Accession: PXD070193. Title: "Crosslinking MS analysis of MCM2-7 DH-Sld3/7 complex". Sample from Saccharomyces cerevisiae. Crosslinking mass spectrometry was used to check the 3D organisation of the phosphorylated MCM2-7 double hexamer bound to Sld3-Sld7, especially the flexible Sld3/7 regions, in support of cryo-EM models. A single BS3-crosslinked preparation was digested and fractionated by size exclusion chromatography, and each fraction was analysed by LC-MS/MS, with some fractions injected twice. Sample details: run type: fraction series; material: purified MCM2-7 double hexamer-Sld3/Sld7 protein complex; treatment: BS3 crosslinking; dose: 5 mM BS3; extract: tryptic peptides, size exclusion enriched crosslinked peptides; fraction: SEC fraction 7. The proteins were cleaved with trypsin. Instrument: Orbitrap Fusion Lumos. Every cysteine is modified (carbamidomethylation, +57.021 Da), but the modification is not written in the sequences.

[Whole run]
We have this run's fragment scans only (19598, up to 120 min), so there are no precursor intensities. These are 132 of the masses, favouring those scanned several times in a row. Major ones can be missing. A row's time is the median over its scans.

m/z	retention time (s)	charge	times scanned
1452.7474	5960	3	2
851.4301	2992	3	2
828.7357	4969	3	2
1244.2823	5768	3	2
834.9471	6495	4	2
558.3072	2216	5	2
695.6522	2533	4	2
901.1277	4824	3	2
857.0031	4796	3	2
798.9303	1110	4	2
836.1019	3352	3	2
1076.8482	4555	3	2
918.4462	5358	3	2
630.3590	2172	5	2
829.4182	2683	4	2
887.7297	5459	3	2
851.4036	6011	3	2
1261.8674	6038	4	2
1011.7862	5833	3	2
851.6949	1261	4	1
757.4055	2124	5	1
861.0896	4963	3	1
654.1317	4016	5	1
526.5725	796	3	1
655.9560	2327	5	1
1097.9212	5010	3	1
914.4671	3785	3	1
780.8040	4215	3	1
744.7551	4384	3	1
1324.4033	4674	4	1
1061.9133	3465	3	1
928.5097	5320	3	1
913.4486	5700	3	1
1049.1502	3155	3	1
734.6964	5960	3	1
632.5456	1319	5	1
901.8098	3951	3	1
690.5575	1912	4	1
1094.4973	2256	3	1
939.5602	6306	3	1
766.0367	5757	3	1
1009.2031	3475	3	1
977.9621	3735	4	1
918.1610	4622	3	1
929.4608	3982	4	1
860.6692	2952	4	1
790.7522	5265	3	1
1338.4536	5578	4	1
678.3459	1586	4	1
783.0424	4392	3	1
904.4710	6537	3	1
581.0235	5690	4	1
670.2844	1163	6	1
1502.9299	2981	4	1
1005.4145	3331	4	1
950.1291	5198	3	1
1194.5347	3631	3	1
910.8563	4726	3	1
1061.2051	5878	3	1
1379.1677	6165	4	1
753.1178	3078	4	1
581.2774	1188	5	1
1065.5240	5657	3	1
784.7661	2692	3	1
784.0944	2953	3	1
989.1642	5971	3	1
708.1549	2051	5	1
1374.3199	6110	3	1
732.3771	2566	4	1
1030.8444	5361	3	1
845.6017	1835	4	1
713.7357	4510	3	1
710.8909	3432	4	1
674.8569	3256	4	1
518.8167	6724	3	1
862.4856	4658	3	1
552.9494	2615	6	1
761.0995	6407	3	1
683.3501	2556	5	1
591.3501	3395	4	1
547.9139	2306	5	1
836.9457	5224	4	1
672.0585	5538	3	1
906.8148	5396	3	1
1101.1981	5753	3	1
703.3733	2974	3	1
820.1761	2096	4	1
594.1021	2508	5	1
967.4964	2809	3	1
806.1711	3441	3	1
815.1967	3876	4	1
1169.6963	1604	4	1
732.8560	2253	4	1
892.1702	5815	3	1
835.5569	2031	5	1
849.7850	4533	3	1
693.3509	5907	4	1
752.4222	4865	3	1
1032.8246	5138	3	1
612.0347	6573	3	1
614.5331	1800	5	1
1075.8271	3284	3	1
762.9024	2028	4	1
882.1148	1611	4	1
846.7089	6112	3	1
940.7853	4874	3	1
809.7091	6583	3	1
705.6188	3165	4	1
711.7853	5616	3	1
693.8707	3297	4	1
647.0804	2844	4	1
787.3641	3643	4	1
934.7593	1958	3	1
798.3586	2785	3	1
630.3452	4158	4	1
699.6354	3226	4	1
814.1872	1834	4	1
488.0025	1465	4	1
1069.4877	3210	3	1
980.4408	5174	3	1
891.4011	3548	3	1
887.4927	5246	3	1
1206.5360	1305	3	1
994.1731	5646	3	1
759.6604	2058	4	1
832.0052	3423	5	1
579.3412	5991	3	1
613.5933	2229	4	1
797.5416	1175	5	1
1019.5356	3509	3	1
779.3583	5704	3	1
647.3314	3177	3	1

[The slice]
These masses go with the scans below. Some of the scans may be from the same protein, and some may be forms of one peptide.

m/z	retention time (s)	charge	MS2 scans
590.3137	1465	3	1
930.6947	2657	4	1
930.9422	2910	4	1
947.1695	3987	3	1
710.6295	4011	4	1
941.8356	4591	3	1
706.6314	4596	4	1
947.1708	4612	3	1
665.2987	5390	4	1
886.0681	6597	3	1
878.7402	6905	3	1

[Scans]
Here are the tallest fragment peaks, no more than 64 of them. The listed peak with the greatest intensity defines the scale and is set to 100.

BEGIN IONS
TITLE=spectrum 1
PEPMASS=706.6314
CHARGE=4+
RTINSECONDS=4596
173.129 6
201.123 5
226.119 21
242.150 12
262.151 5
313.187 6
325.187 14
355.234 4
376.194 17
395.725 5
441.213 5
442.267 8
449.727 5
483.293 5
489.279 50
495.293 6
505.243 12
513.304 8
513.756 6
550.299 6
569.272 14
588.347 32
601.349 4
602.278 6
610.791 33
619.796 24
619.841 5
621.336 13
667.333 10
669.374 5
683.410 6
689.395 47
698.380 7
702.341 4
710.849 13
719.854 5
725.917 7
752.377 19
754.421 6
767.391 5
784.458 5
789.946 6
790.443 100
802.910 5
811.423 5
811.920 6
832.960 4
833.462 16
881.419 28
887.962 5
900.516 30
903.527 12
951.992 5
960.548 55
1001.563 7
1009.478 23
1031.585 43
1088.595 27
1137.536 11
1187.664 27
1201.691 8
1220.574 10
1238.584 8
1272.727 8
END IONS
Ions assigned: y2 at 262.151, y3 at 376.194, y4 at 489.279, y5 at 588.347, y6 at 689.395, y7 at 790.443, y7^2 at 395.725, y8 at 903.527, y9 at 960.548, y10 at 1031.585, y11 at 1201.691, y11^2 at 601.349, y12 at 1272.727, b5 at 550.299, b6 at 621.336, b7 at 752.377, b8 at 881.419, b8^2 at 441.213, b9 at 1009.478, b9^2 at 505.243, b10 at 1137.536, b10^2 at 569.272, b11 at 1238.584, b11^2 at 619.796, b13^2 at 719.854, b15^2 at 811.920, y15-H2O^2 at 784.458, b11-H2O at 1220.574, b11-H2O^2 at 610.791, b12-H2O^2 at 667.333, b13-H2O^2 at 710.849, b14-H2O^2 at 767.391, b15-H2O^2 at 802.910, b16-H2O^2 at 887.962, b18-H2O^2 at 951.992, internal IS-CO at 173.129, internal IS at 201.123, internal AK(ac) at 242.150, internal AK(ac)A at 313.187, internal IAK(ac) at 355.234, internal SIAK(ac) at 442.267
Sequences that fit:
- VAIHEAMEQQTISIAK(ac)AGITTVLNSR	0.90
From: Minichromosome maintenance protein 5 (MCM5, P29496)

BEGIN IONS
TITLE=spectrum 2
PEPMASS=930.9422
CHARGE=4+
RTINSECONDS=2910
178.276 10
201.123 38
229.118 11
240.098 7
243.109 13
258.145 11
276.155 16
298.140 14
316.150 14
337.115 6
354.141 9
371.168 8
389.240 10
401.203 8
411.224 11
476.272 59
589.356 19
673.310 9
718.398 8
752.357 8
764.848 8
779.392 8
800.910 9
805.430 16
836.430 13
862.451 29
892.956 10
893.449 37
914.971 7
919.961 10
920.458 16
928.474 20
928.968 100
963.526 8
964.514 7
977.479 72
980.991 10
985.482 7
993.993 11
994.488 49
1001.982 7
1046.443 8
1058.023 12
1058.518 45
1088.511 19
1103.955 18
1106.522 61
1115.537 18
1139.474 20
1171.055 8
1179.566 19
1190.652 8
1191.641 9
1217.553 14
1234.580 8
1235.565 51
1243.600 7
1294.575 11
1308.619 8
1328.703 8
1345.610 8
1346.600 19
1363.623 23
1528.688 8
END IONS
Ions assigned: y2 at 276.155, y3 at 389.240, y4 at 476.272, y5 at 589.356, y6 at 718.398, y7 at 805.430, y8 at 862.451, y9 at 977.479, y10 at 1106.522, y11 at 1235.565, y12 at 1363.623, b2 at 229.118, b3 at 316.150, b7 at 752.357, b9 at 964.514, b11 at 1191.641, b12 at 1328.703, b15^2 at 800.910, b16^2 at 836.430, b17^2 at 893.449, b18^2 at 928.968, b19^2 at 994.488, b20^2 at 1058.518, b21^2 at 1115.537, b22^2 at 1179.566, b23^2 at 1243.600, y2-H2O at 258.145, y10-H2O at 1088.511, y11-H2O at 1217.553, y12-H2O at 1345.610, y12-NH3 at 1346.600, y12-H2O^2 at 673.310, b3-H2O at 298.140, b4-H2O at 411.224, b18-H2O^2 at 919.961, b18-NH3^2 at 920.458, b19-H2O^2 at 985.482, b22-NH3^2 at 1171.055, b23-H2O^2 at 1234.580, a2 at 201.123, internal QN at 243.109, internal QNQ at 371.168
Sequences that fit:
- DISIAN(deam)HVINIHTGNANAMQNQQEEN(deam)GSEISIEK	0.80
- DISIANHVIN(deam)IHTGNANAMQNQQEEN(deam)GSEISIEK	0.10
The doubt is over which residue is modified.
From: Minichromosome maintenance protein 5 (MCM5, P29496)

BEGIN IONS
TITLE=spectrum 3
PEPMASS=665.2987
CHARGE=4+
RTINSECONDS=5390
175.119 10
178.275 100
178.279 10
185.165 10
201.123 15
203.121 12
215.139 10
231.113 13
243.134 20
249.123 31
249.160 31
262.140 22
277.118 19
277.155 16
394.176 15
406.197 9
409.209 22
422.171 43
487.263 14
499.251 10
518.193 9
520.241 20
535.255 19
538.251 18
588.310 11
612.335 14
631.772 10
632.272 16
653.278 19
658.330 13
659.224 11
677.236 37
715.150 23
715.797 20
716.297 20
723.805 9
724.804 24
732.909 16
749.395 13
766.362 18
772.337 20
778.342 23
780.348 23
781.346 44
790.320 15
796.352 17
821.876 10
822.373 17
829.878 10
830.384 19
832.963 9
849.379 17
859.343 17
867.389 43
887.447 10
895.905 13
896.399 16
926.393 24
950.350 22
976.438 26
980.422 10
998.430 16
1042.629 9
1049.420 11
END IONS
Ions assigned: y2 at 262.140, y3 at 409.209, y4 at 538.251, y5 at 677.236, y6 at 790.320, y7 at 950.350, y8 at 1049.420, y11^2 at 631.772, y13^2 at 724.804, y14^2 at 781.346, y16^2 at 896.399, b2 at 277.118, b7 at 796.352, b8 at 867.389, b9 at 998.430, y4-H2O at 520.241, y5-H2O at 659.224, y13-H2O^2 at 715.797, y14-H2O^2 at 772.337, y15-H2O^2 at 821.876, b3-H2O at 422.171, b4-H2O at 535.255, b7-H2O at 778.342, b8-H2O at 849.379, b9-H2O at 980.422, a2 at 249.123, internal LE-CO at 215.139, internal LE at 243.134, internal YL-CO at 249.160, internal YL at 277.155, internal YLE at 406.197, y11^2 isotope at 632.272, y13-H2O^2 isotope at 716.297, y15-H2O^2 isotope at 822.373
Sequences that fit:
- EFYLEGGAMVLADGGVVCIDEFDK with an aluminium ion in place of three protons (+23.958 Da); the site is not settled	0.90
From: Minichromosome maintenance protein 5 (MCM5, P29496)

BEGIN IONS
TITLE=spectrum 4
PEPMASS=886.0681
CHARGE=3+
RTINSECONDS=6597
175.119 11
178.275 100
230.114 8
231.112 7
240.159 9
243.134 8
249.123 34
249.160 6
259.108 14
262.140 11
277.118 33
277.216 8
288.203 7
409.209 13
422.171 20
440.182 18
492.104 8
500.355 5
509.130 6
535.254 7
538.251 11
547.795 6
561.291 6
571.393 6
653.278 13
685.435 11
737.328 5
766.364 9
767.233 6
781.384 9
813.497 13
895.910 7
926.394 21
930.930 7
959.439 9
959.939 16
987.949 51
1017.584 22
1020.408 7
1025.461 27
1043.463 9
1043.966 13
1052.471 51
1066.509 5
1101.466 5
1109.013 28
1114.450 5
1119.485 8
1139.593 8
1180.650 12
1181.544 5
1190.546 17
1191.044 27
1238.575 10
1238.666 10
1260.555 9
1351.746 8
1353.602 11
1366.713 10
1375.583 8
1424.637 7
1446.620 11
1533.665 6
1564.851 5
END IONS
Ions assigned: -
Sequences that fit: no confident match

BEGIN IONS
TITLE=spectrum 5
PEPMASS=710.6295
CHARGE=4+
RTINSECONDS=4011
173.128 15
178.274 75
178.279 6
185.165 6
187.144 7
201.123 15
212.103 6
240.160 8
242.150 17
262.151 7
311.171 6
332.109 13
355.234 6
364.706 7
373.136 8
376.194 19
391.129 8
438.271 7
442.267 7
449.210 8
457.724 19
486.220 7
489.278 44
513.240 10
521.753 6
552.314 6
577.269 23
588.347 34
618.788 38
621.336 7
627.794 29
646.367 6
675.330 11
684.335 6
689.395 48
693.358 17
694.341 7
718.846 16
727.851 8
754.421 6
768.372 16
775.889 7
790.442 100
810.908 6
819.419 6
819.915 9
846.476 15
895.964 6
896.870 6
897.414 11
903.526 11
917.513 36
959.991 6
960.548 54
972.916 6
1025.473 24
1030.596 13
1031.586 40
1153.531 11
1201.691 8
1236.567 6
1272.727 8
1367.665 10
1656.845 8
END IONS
Compared with scan 1, the neutral mass is about 15.99 Da heavier. Shared peaks include that scan's y5, y6, y7, y8, y9, y10, y11 and y12. Moved by the same mass, divided by the ion's charge: scan 1's b7 to 768.372, b8 to 897.414, b8^2 to 449.210, b9 to 1025.473, b9^2 to 513.240.
Ions assigned: y2 at 262.151, y3 at 376.194, y4 at 489.278, y5 at 588.347, y6 at 689.395, y7 at 790.442, y8 at 903.526, y9 at 960.548, y10 at 1031.586, y11 at 1201.691, y12 at 1272.727, b6 at 621.336, b6^2 at 311.171, b7 at 768.372, b8 at 897.414, b8^2 at 449.210, b9 at 1025.473, b9^2 at 513.240, b10 at 1153.531, b10^2 at 577.269, b11^2 at 627.794, b12 at 1367.665, b12^2 at 684.335, b13^2 at 727.851, b15^2 at 819.915, b11-H2O at 1236.567, b11-H2O^2 at 618.788, b12-H2O^2 at 675.330, b13-H2O^2 at 718.846, b15-H2O^2 at 810.908, b16-H2O^2 at 895.964, b18-H2O^2 at 959.991, internal IS-CO at 173.128, internal IS at 201.123, internal AK(ac) at 242.150, internal IAK(ac) at 355.234, internal SIAK(ac) at 442.267
Sequences that fit:
- VAIHEAM(ox)EQQTISIAK(ac)AGITTVLNSR	0.90
From: Minichromosome maintenance protein 5 (MCM5, P29496)

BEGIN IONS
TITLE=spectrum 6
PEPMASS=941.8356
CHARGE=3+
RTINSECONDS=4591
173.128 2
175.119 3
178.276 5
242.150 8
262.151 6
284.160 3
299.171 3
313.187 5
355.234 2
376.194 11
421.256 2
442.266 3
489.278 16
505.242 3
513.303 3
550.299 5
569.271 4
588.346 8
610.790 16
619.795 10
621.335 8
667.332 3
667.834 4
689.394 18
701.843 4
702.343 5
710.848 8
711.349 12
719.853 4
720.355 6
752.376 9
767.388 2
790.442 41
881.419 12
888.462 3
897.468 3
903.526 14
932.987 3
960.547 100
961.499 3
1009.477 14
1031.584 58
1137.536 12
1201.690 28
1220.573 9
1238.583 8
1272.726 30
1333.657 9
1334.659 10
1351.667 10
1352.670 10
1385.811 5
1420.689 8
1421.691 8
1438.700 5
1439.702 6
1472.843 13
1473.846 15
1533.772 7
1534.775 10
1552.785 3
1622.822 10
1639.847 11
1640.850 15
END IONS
Same neutral mass as scan 1, in a different charge state and at about the same time. The peaks in common include that scan's y5, y6, y7, y8, y9, y10, y11 and y12.
Ions assigned: y1 at 175.119, y2 at 262.151, y3 at 376.194, y4 at 489.278, y5 at 588.346, y6 at 689.394, y7 at 790.442, y8 at 903.526, y9 at 960.547, y10 at 1031.584, y11 at 1201.690, y12 at 1272.726, y13 at 1385.811, y14 at 1472.843, b4 at 421.256, b5 at 550.299, b6 at 621.335, b7 at 752.376, b8 at 881.419, b9 at 1009.477, b9^2 at 505.242, b10 at 1137.536, b10^2 at 569.271, b11 at 1238.583, b11^2 at 619.795, b12 at 1351.667, b13 at 1438.700, b13^2 at 719.853, b15 at 1622.822, b11-H2O at 1220.573, b11-H2O^2 at 610.790, b12-H2O at 1333.657, b12-H2O^2 at 667.332, b13-H2O at 1420.689, b13-H2O^2 at 710.848, b14-H2O at 1533.772, b14-H2O^2 at 767.388, internal AK(ac) at 242.150, internal K(ac)AG at 299.171, internal AK(ac)A at 313.187, internal IAK(ac) at 355.234, internal SIAK(ac) at 442.266, b12-H2O^2 isotope at 667.834, b13-H2O^2 isotope at 711.349, b13^2 isotope at 720.355, b12-H2O isotope at 1334.659, b12 isotope at 1352.670, b13-H2O isotope at 1421.691, b13 isotope at 1439.702, y14 isotope at 1473.846, b14-H2O isotope at 1534.775
Sequences that fit:
- VAIHEAMEQQTISIAK(ac)AGITTVLNSR	0.90
From: Minichromosome maintenance protein 5 (MCM5, P29496)

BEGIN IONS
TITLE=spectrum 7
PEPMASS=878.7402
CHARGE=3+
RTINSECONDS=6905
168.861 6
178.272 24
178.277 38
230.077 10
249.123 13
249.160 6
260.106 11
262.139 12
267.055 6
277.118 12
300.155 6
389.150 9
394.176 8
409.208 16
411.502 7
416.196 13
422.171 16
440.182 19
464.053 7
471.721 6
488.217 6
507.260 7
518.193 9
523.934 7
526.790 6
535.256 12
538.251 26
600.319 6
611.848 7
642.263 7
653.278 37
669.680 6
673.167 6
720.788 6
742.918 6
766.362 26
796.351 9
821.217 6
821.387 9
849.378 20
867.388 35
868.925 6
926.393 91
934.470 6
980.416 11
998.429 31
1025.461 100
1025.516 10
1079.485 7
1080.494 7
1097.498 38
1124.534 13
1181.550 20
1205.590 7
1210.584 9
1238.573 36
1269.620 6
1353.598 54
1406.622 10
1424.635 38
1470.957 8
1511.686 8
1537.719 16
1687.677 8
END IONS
Compared with scan 3, this peptide measures about 23.97 Da lighter. Recurring here: that scan's b2, b7, b8, b9, y2, y3 and y4. Moved by the same mass: that scan's y5 to 653.278, y6 to 766.362, y7 to 926.393, y8 to 1025.461.
Ions assigned: y2 at 262.139, y3 at 409.208, y4 at 538.251, y5 at 653.278, y6 at 766.362, y7 at 926.393, y8 at 1025.461, y9 at 1124.534, y10 at 1181.550, y11 at 1238.573, y12 at 1353.598, y13 at 1424.635, y14 at 1537.719, b2 at 277.118, b3 at 440.182, b7 at 796.351, b8 at 867.388, b9 at 998.429, b10 at 1097.498, b11 at 1210.584, y13-H2O at 1406.622, b3-H2O at 422.171, b4-H2O at 535.256, b8-H2O at 849.378, b9-H2O at 980.416, b10-H2O at 1079.485, a2 at 249.123, internal DGG at 230.077, internal VC at 260.106, internal LEG at 300.155, internal CID at 389.150, internal GVVC at 416.196, internal VCID at 488.217, internal CIDE at 518.193, b10-H2O isotope at 1080.494
Sequences that fit:
- EFYLEGGAMVLADGGVVCIDEFDK	0.99
From: Minichromosome maintenance protein 5 (MCM5, P29496)

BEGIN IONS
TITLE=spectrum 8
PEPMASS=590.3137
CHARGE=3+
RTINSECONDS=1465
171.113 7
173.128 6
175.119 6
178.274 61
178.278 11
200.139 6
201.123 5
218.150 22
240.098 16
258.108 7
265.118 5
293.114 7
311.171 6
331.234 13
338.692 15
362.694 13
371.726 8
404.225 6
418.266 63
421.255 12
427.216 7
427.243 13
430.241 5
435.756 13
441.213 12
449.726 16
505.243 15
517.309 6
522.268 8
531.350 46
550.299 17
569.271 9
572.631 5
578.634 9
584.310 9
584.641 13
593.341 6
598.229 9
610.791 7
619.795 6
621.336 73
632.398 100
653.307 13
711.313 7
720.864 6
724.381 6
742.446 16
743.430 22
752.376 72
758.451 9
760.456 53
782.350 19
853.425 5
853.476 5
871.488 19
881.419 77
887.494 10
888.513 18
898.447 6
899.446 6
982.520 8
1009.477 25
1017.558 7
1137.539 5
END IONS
Against scan 6, the neutral mass is about 1054.57 Da lighter. Recurring here: scan 6's b6, b7, b8, b9, b9^2, b10, b10^2 and b11^2. Shifted by that mass: that scan's y14 to 418.266 (y4 here).
Ions assigned: y2 at 218.150, y3 at 331.234, y4 at 418.266, y5 at 531.350, y6 at 632.398, y7 at 760.456, y8 at 888.513, y9 at 1017.558, b2 at 171.113, b4 at 421.255, b5 at 550.299, b6 at 621.336, b6^2 at 311.171, b7 at 752.376, b8 at 881.419, b8^2 at 441.213, b9 at 1009.477, b9^2 at 505.243, b10 at 1137.539, b10^2 at 569.271, b11^2 at 619.795, y2-H2O at 200.139, y2-NH3 at 201.123, y7-H2O at 742.446, y7-NH3 at 743.430, y7-H2O^2 at 371.726, y8-NH3 at 871.488, y8-H2O^2 at 435.756, b11-H2O^2 at 610.791, a6 at 593.341, a7 at 724.381, a8 at 853.425, precursor-H2O^3 at 584.310, precursor-NH3^3 at 584.641, internal EQ-H2O at 240.098, internal EQ at 258.108
Sequences that fit:
- VAIHEAMEQQTISIAK	0.99
From: Minichromosome maintenance protein 5 (MCM5, P29496) (or a close relative)

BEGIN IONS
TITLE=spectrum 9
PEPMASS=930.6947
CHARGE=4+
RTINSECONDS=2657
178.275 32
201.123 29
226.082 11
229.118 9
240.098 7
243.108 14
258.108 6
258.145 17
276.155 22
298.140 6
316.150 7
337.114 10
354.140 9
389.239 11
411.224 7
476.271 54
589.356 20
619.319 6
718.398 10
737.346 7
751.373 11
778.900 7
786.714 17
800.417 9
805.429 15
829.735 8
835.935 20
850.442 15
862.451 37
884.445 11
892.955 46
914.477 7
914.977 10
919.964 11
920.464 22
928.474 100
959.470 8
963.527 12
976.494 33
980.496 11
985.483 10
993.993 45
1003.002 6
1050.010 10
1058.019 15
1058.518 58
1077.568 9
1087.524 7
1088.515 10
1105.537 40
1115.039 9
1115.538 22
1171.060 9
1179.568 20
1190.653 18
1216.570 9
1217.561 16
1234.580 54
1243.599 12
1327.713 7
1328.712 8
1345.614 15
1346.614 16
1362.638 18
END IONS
Ions assigned: y2 at 276.155, y3 at 389.239, y4 at 476.271, y5 at 589.356, y6 at 718.398, y7 at 805.429, y8 at 862.451, y9 at 976.494, y10 at 1105.537, y11 at 1234.580, y12 at 1362.638, b2 at 229.118, b3 at 316.150, b7 at 751.373, b8 at 850.442, b9 at 963.527, b10 at 1077.568, b11 at 1190.653, b12 at 1327.713, b15^2 at 800.417, b16^2 at 835.935, b17^2 at 892.955, b18^2 at 928.474, b18^3 at 619.319, b19^2 at 993.993, b20^2 at 1058.019, b21^2 at 1115.538, b22^2 at 1179.568, b22^3 at 786.714, b23^2 at 1243.599, y2-H2O at 258.145, y9-NH3 at 959.470, y10-H2O at 1087.524, y10-NH3 at 1088.515, y11-H2O at 1216.570, y11-NH3 at 1217.561, y12-NH3 at 1345.614, y13-NH3^2 at 737.346, b3-H2O at 298.140, b4-H2O at 411.224, b17-NH3^2 at 884.445, b18-NH3^2 at 919.964, b19-NH3^2 at 985.483, b22-NH3^2 at 1171.060, a2 at 201.123, internal QE-H2O at 240.098, internal GNA at 243.108, internal QE at 258.108, b18-NH3^2 isotope at 920.464, b12 isotope at 1328.712, y12-NH3 isotope at 1346.614
Sequences that fit:
- DISIANHVINIHTGNANAMQN(deam)QQEENGSEISIEK	0.50
- DISIANHVINIHTGNANAMQ(deam)NQQEENGSEISIEK	0.40
- DISIANHVINIHTGNANAMQNQ(deam)QEENGSEISIEK	0.05
The doubt is over which residue is modified.
From: Minichromosome maintenance protein 5 (MCM5, P29496)

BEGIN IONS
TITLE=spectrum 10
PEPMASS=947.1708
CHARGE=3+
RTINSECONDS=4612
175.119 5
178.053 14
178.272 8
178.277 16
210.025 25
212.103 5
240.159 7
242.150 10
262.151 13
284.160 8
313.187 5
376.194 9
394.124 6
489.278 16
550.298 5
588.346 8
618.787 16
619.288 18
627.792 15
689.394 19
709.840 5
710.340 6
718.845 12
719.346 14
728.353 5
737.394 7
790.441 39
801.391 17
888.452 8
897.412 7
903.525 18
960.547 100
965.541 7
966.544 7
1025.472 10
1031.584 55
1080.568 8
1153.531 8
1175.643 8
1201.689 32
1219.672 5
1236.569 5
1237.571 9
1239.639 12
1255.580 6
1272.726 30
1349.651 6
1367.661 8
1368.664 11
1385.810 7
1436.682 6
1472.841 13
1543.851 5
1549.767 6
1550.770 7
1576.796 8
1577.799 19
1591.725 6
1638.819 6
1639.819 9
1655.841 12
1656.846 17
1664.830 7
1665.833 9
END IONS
The same neutral mass as scan 5, in a different charge state, but 10 min later. Shared peaks include that scan's y5, y6, y7, y8, y9, y10, y11 and y12.
Ions assigned: y1 at 175.119, y2 at 262.151, y3 at 376.194, y4 at 489.278, y5 at 588.346, y6 at 689.394, y7 at 790.441, y8 at 903.525, y9 at 960.547, y10 at 1031.584, y11 at 1201.689, y12 at 1272.726, y13 at 1385.810, y14 at 1472.841, b5 at 550.298, b8 at 897.412, b9 at 1025.472, b10 at 1153.531, b11^2 at 627.792, b12 at 1367.661, b15 at 1638.819, b11-H2O at 1236.569, b11-H2O^2 at 618.787, b12-H2O at 1349.651, b13-H2O at 1436.682, b13-H2O^2 at 718.845, b14-H2O at 1549.767, internal AK(ac) at 242.150, internal AK(ac)A at 313.187, b11-H2O^2 isotope at 619.288, b13-H2O^2 isotope at 719.346, b12 isotope at 1368.664, b14-H2O isotope at 1550.770, b15 isotope at 1639.819
Sequences that fit:
- VAIHEAM(ox)EQQTISIAK(ac)AGITTVLNSR	0.90
From: Minichromosome maintenance protein 5 (MCM5, P29496)

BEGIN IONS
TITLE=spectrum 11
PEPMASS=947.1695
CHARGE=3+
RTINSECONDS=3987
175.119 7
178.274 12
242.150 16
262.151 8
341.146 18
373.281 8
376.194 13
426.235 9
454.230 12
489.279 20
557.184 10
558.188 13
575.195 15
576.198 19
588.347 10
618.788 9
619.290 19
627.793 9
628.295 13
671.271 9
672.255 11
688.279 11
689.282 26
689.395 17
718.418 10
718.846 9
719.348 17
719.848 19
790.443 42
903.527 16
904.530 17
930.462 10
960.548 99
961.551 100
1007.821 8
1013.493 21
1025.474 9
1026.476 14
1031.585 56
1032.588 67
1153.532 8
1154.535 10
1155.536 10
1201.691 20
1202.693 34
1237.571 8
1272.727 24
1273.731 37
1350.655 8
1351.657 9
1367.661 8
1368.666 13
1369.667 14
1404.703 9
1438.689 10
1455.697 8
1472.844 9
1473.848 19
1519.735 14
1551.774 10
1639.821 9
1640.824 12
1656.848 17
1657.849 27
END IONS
Same neutral mass as scan 5, in a different charge state and at about the same time. Recurring here: that scan's y5, y6, y7, y8, y9, y10, y11 and y12.
Ions assigned: y1 at 175.119, y2 at 262.151, y3 at 376.194, y4 at 489.279, y5 at 588.347, y6 at 689.395, y7 at 790.443, y8 at 903.527, y9 at 960.548, y10 at 1031.585, y11 at 1201.691, y12 at 1272.727, y14 at 1472.844, b9 at 1025.474, b10 at 1153.532, b11^2 at 627.793, b12 at 1367.661, b11-H2O^2 at 618.788, b13-H2O^2 at 718.846, internal AGI at 242.150, b11^2 isotope at 628.295, y8 isotope at 904.530, y9 isotope at 961.551, y10 isotope at 1032.588, b10 isotope at 1154.535, b10 2nd isotope at 1155.536, y12 isotope at 1273.731, b12 isotope at 1368.666, b12 2nd isotope at 1369.667
Sequences that fit:
- VAIHEAM(ox)EQQTISIAK(ac)AGITTVLNSR	0.90
From: Minichromosome maintenance protein 5 (MCM5, P29496)

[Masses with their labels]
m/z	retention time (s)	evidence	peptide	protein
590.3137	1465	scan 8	VAIHEAMEQQTISIAK	MCM5 (or a close relative)
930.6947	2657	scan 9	DISIANHVINIHTGNANAMQN(deam)QQEENGSEISIEK (site uncertain)	MCM5
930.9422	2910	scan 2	DISIAN(deam)HVINIHTGNANAMQNQQEEN(deam)GSEISIEK (site uncertain)	MCM5
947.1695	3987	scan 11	VAIHEAM(ox)EQQTISIAK(ac)AGITTVLNSR	MCM5
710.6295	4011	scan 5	VAIHEAM(ox)EQQTISIAK(ac)AGITTVLNSR	MCM5
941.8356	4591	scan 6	VAIHEAMEQQTISIAK(ac)AGITTVLNSR	MCM5
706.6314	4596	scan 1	VAIHEAMEQQTISIAK(ac)AGITTVLNSR	MCM5
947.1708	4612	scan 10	VAIHEAM(ox)EQQTISIAK(ac)AGITTVLNSR	MCM5
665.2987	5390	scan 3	EFYLEGGAMVLADGGVVCIDEFDK plus an aluminium ion in place of three protons (+23.958 Da), site not determined	MCM5
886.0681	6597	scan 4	no label	-
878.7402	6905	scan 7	EFYLEGGAMVLADGGVVCIDEFDK	MCM5

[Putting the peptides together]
- Scans 1, 2, 3, 5, 6, 7, 8, 9, 10 and 11: 4 peptides of Minichromosome maintenance protein 5 (MCM5, P29496). These scans cover residues 461-484, 491-516 and 565-598 of its 775 residues. 1 of the peptides could also come from a close relative.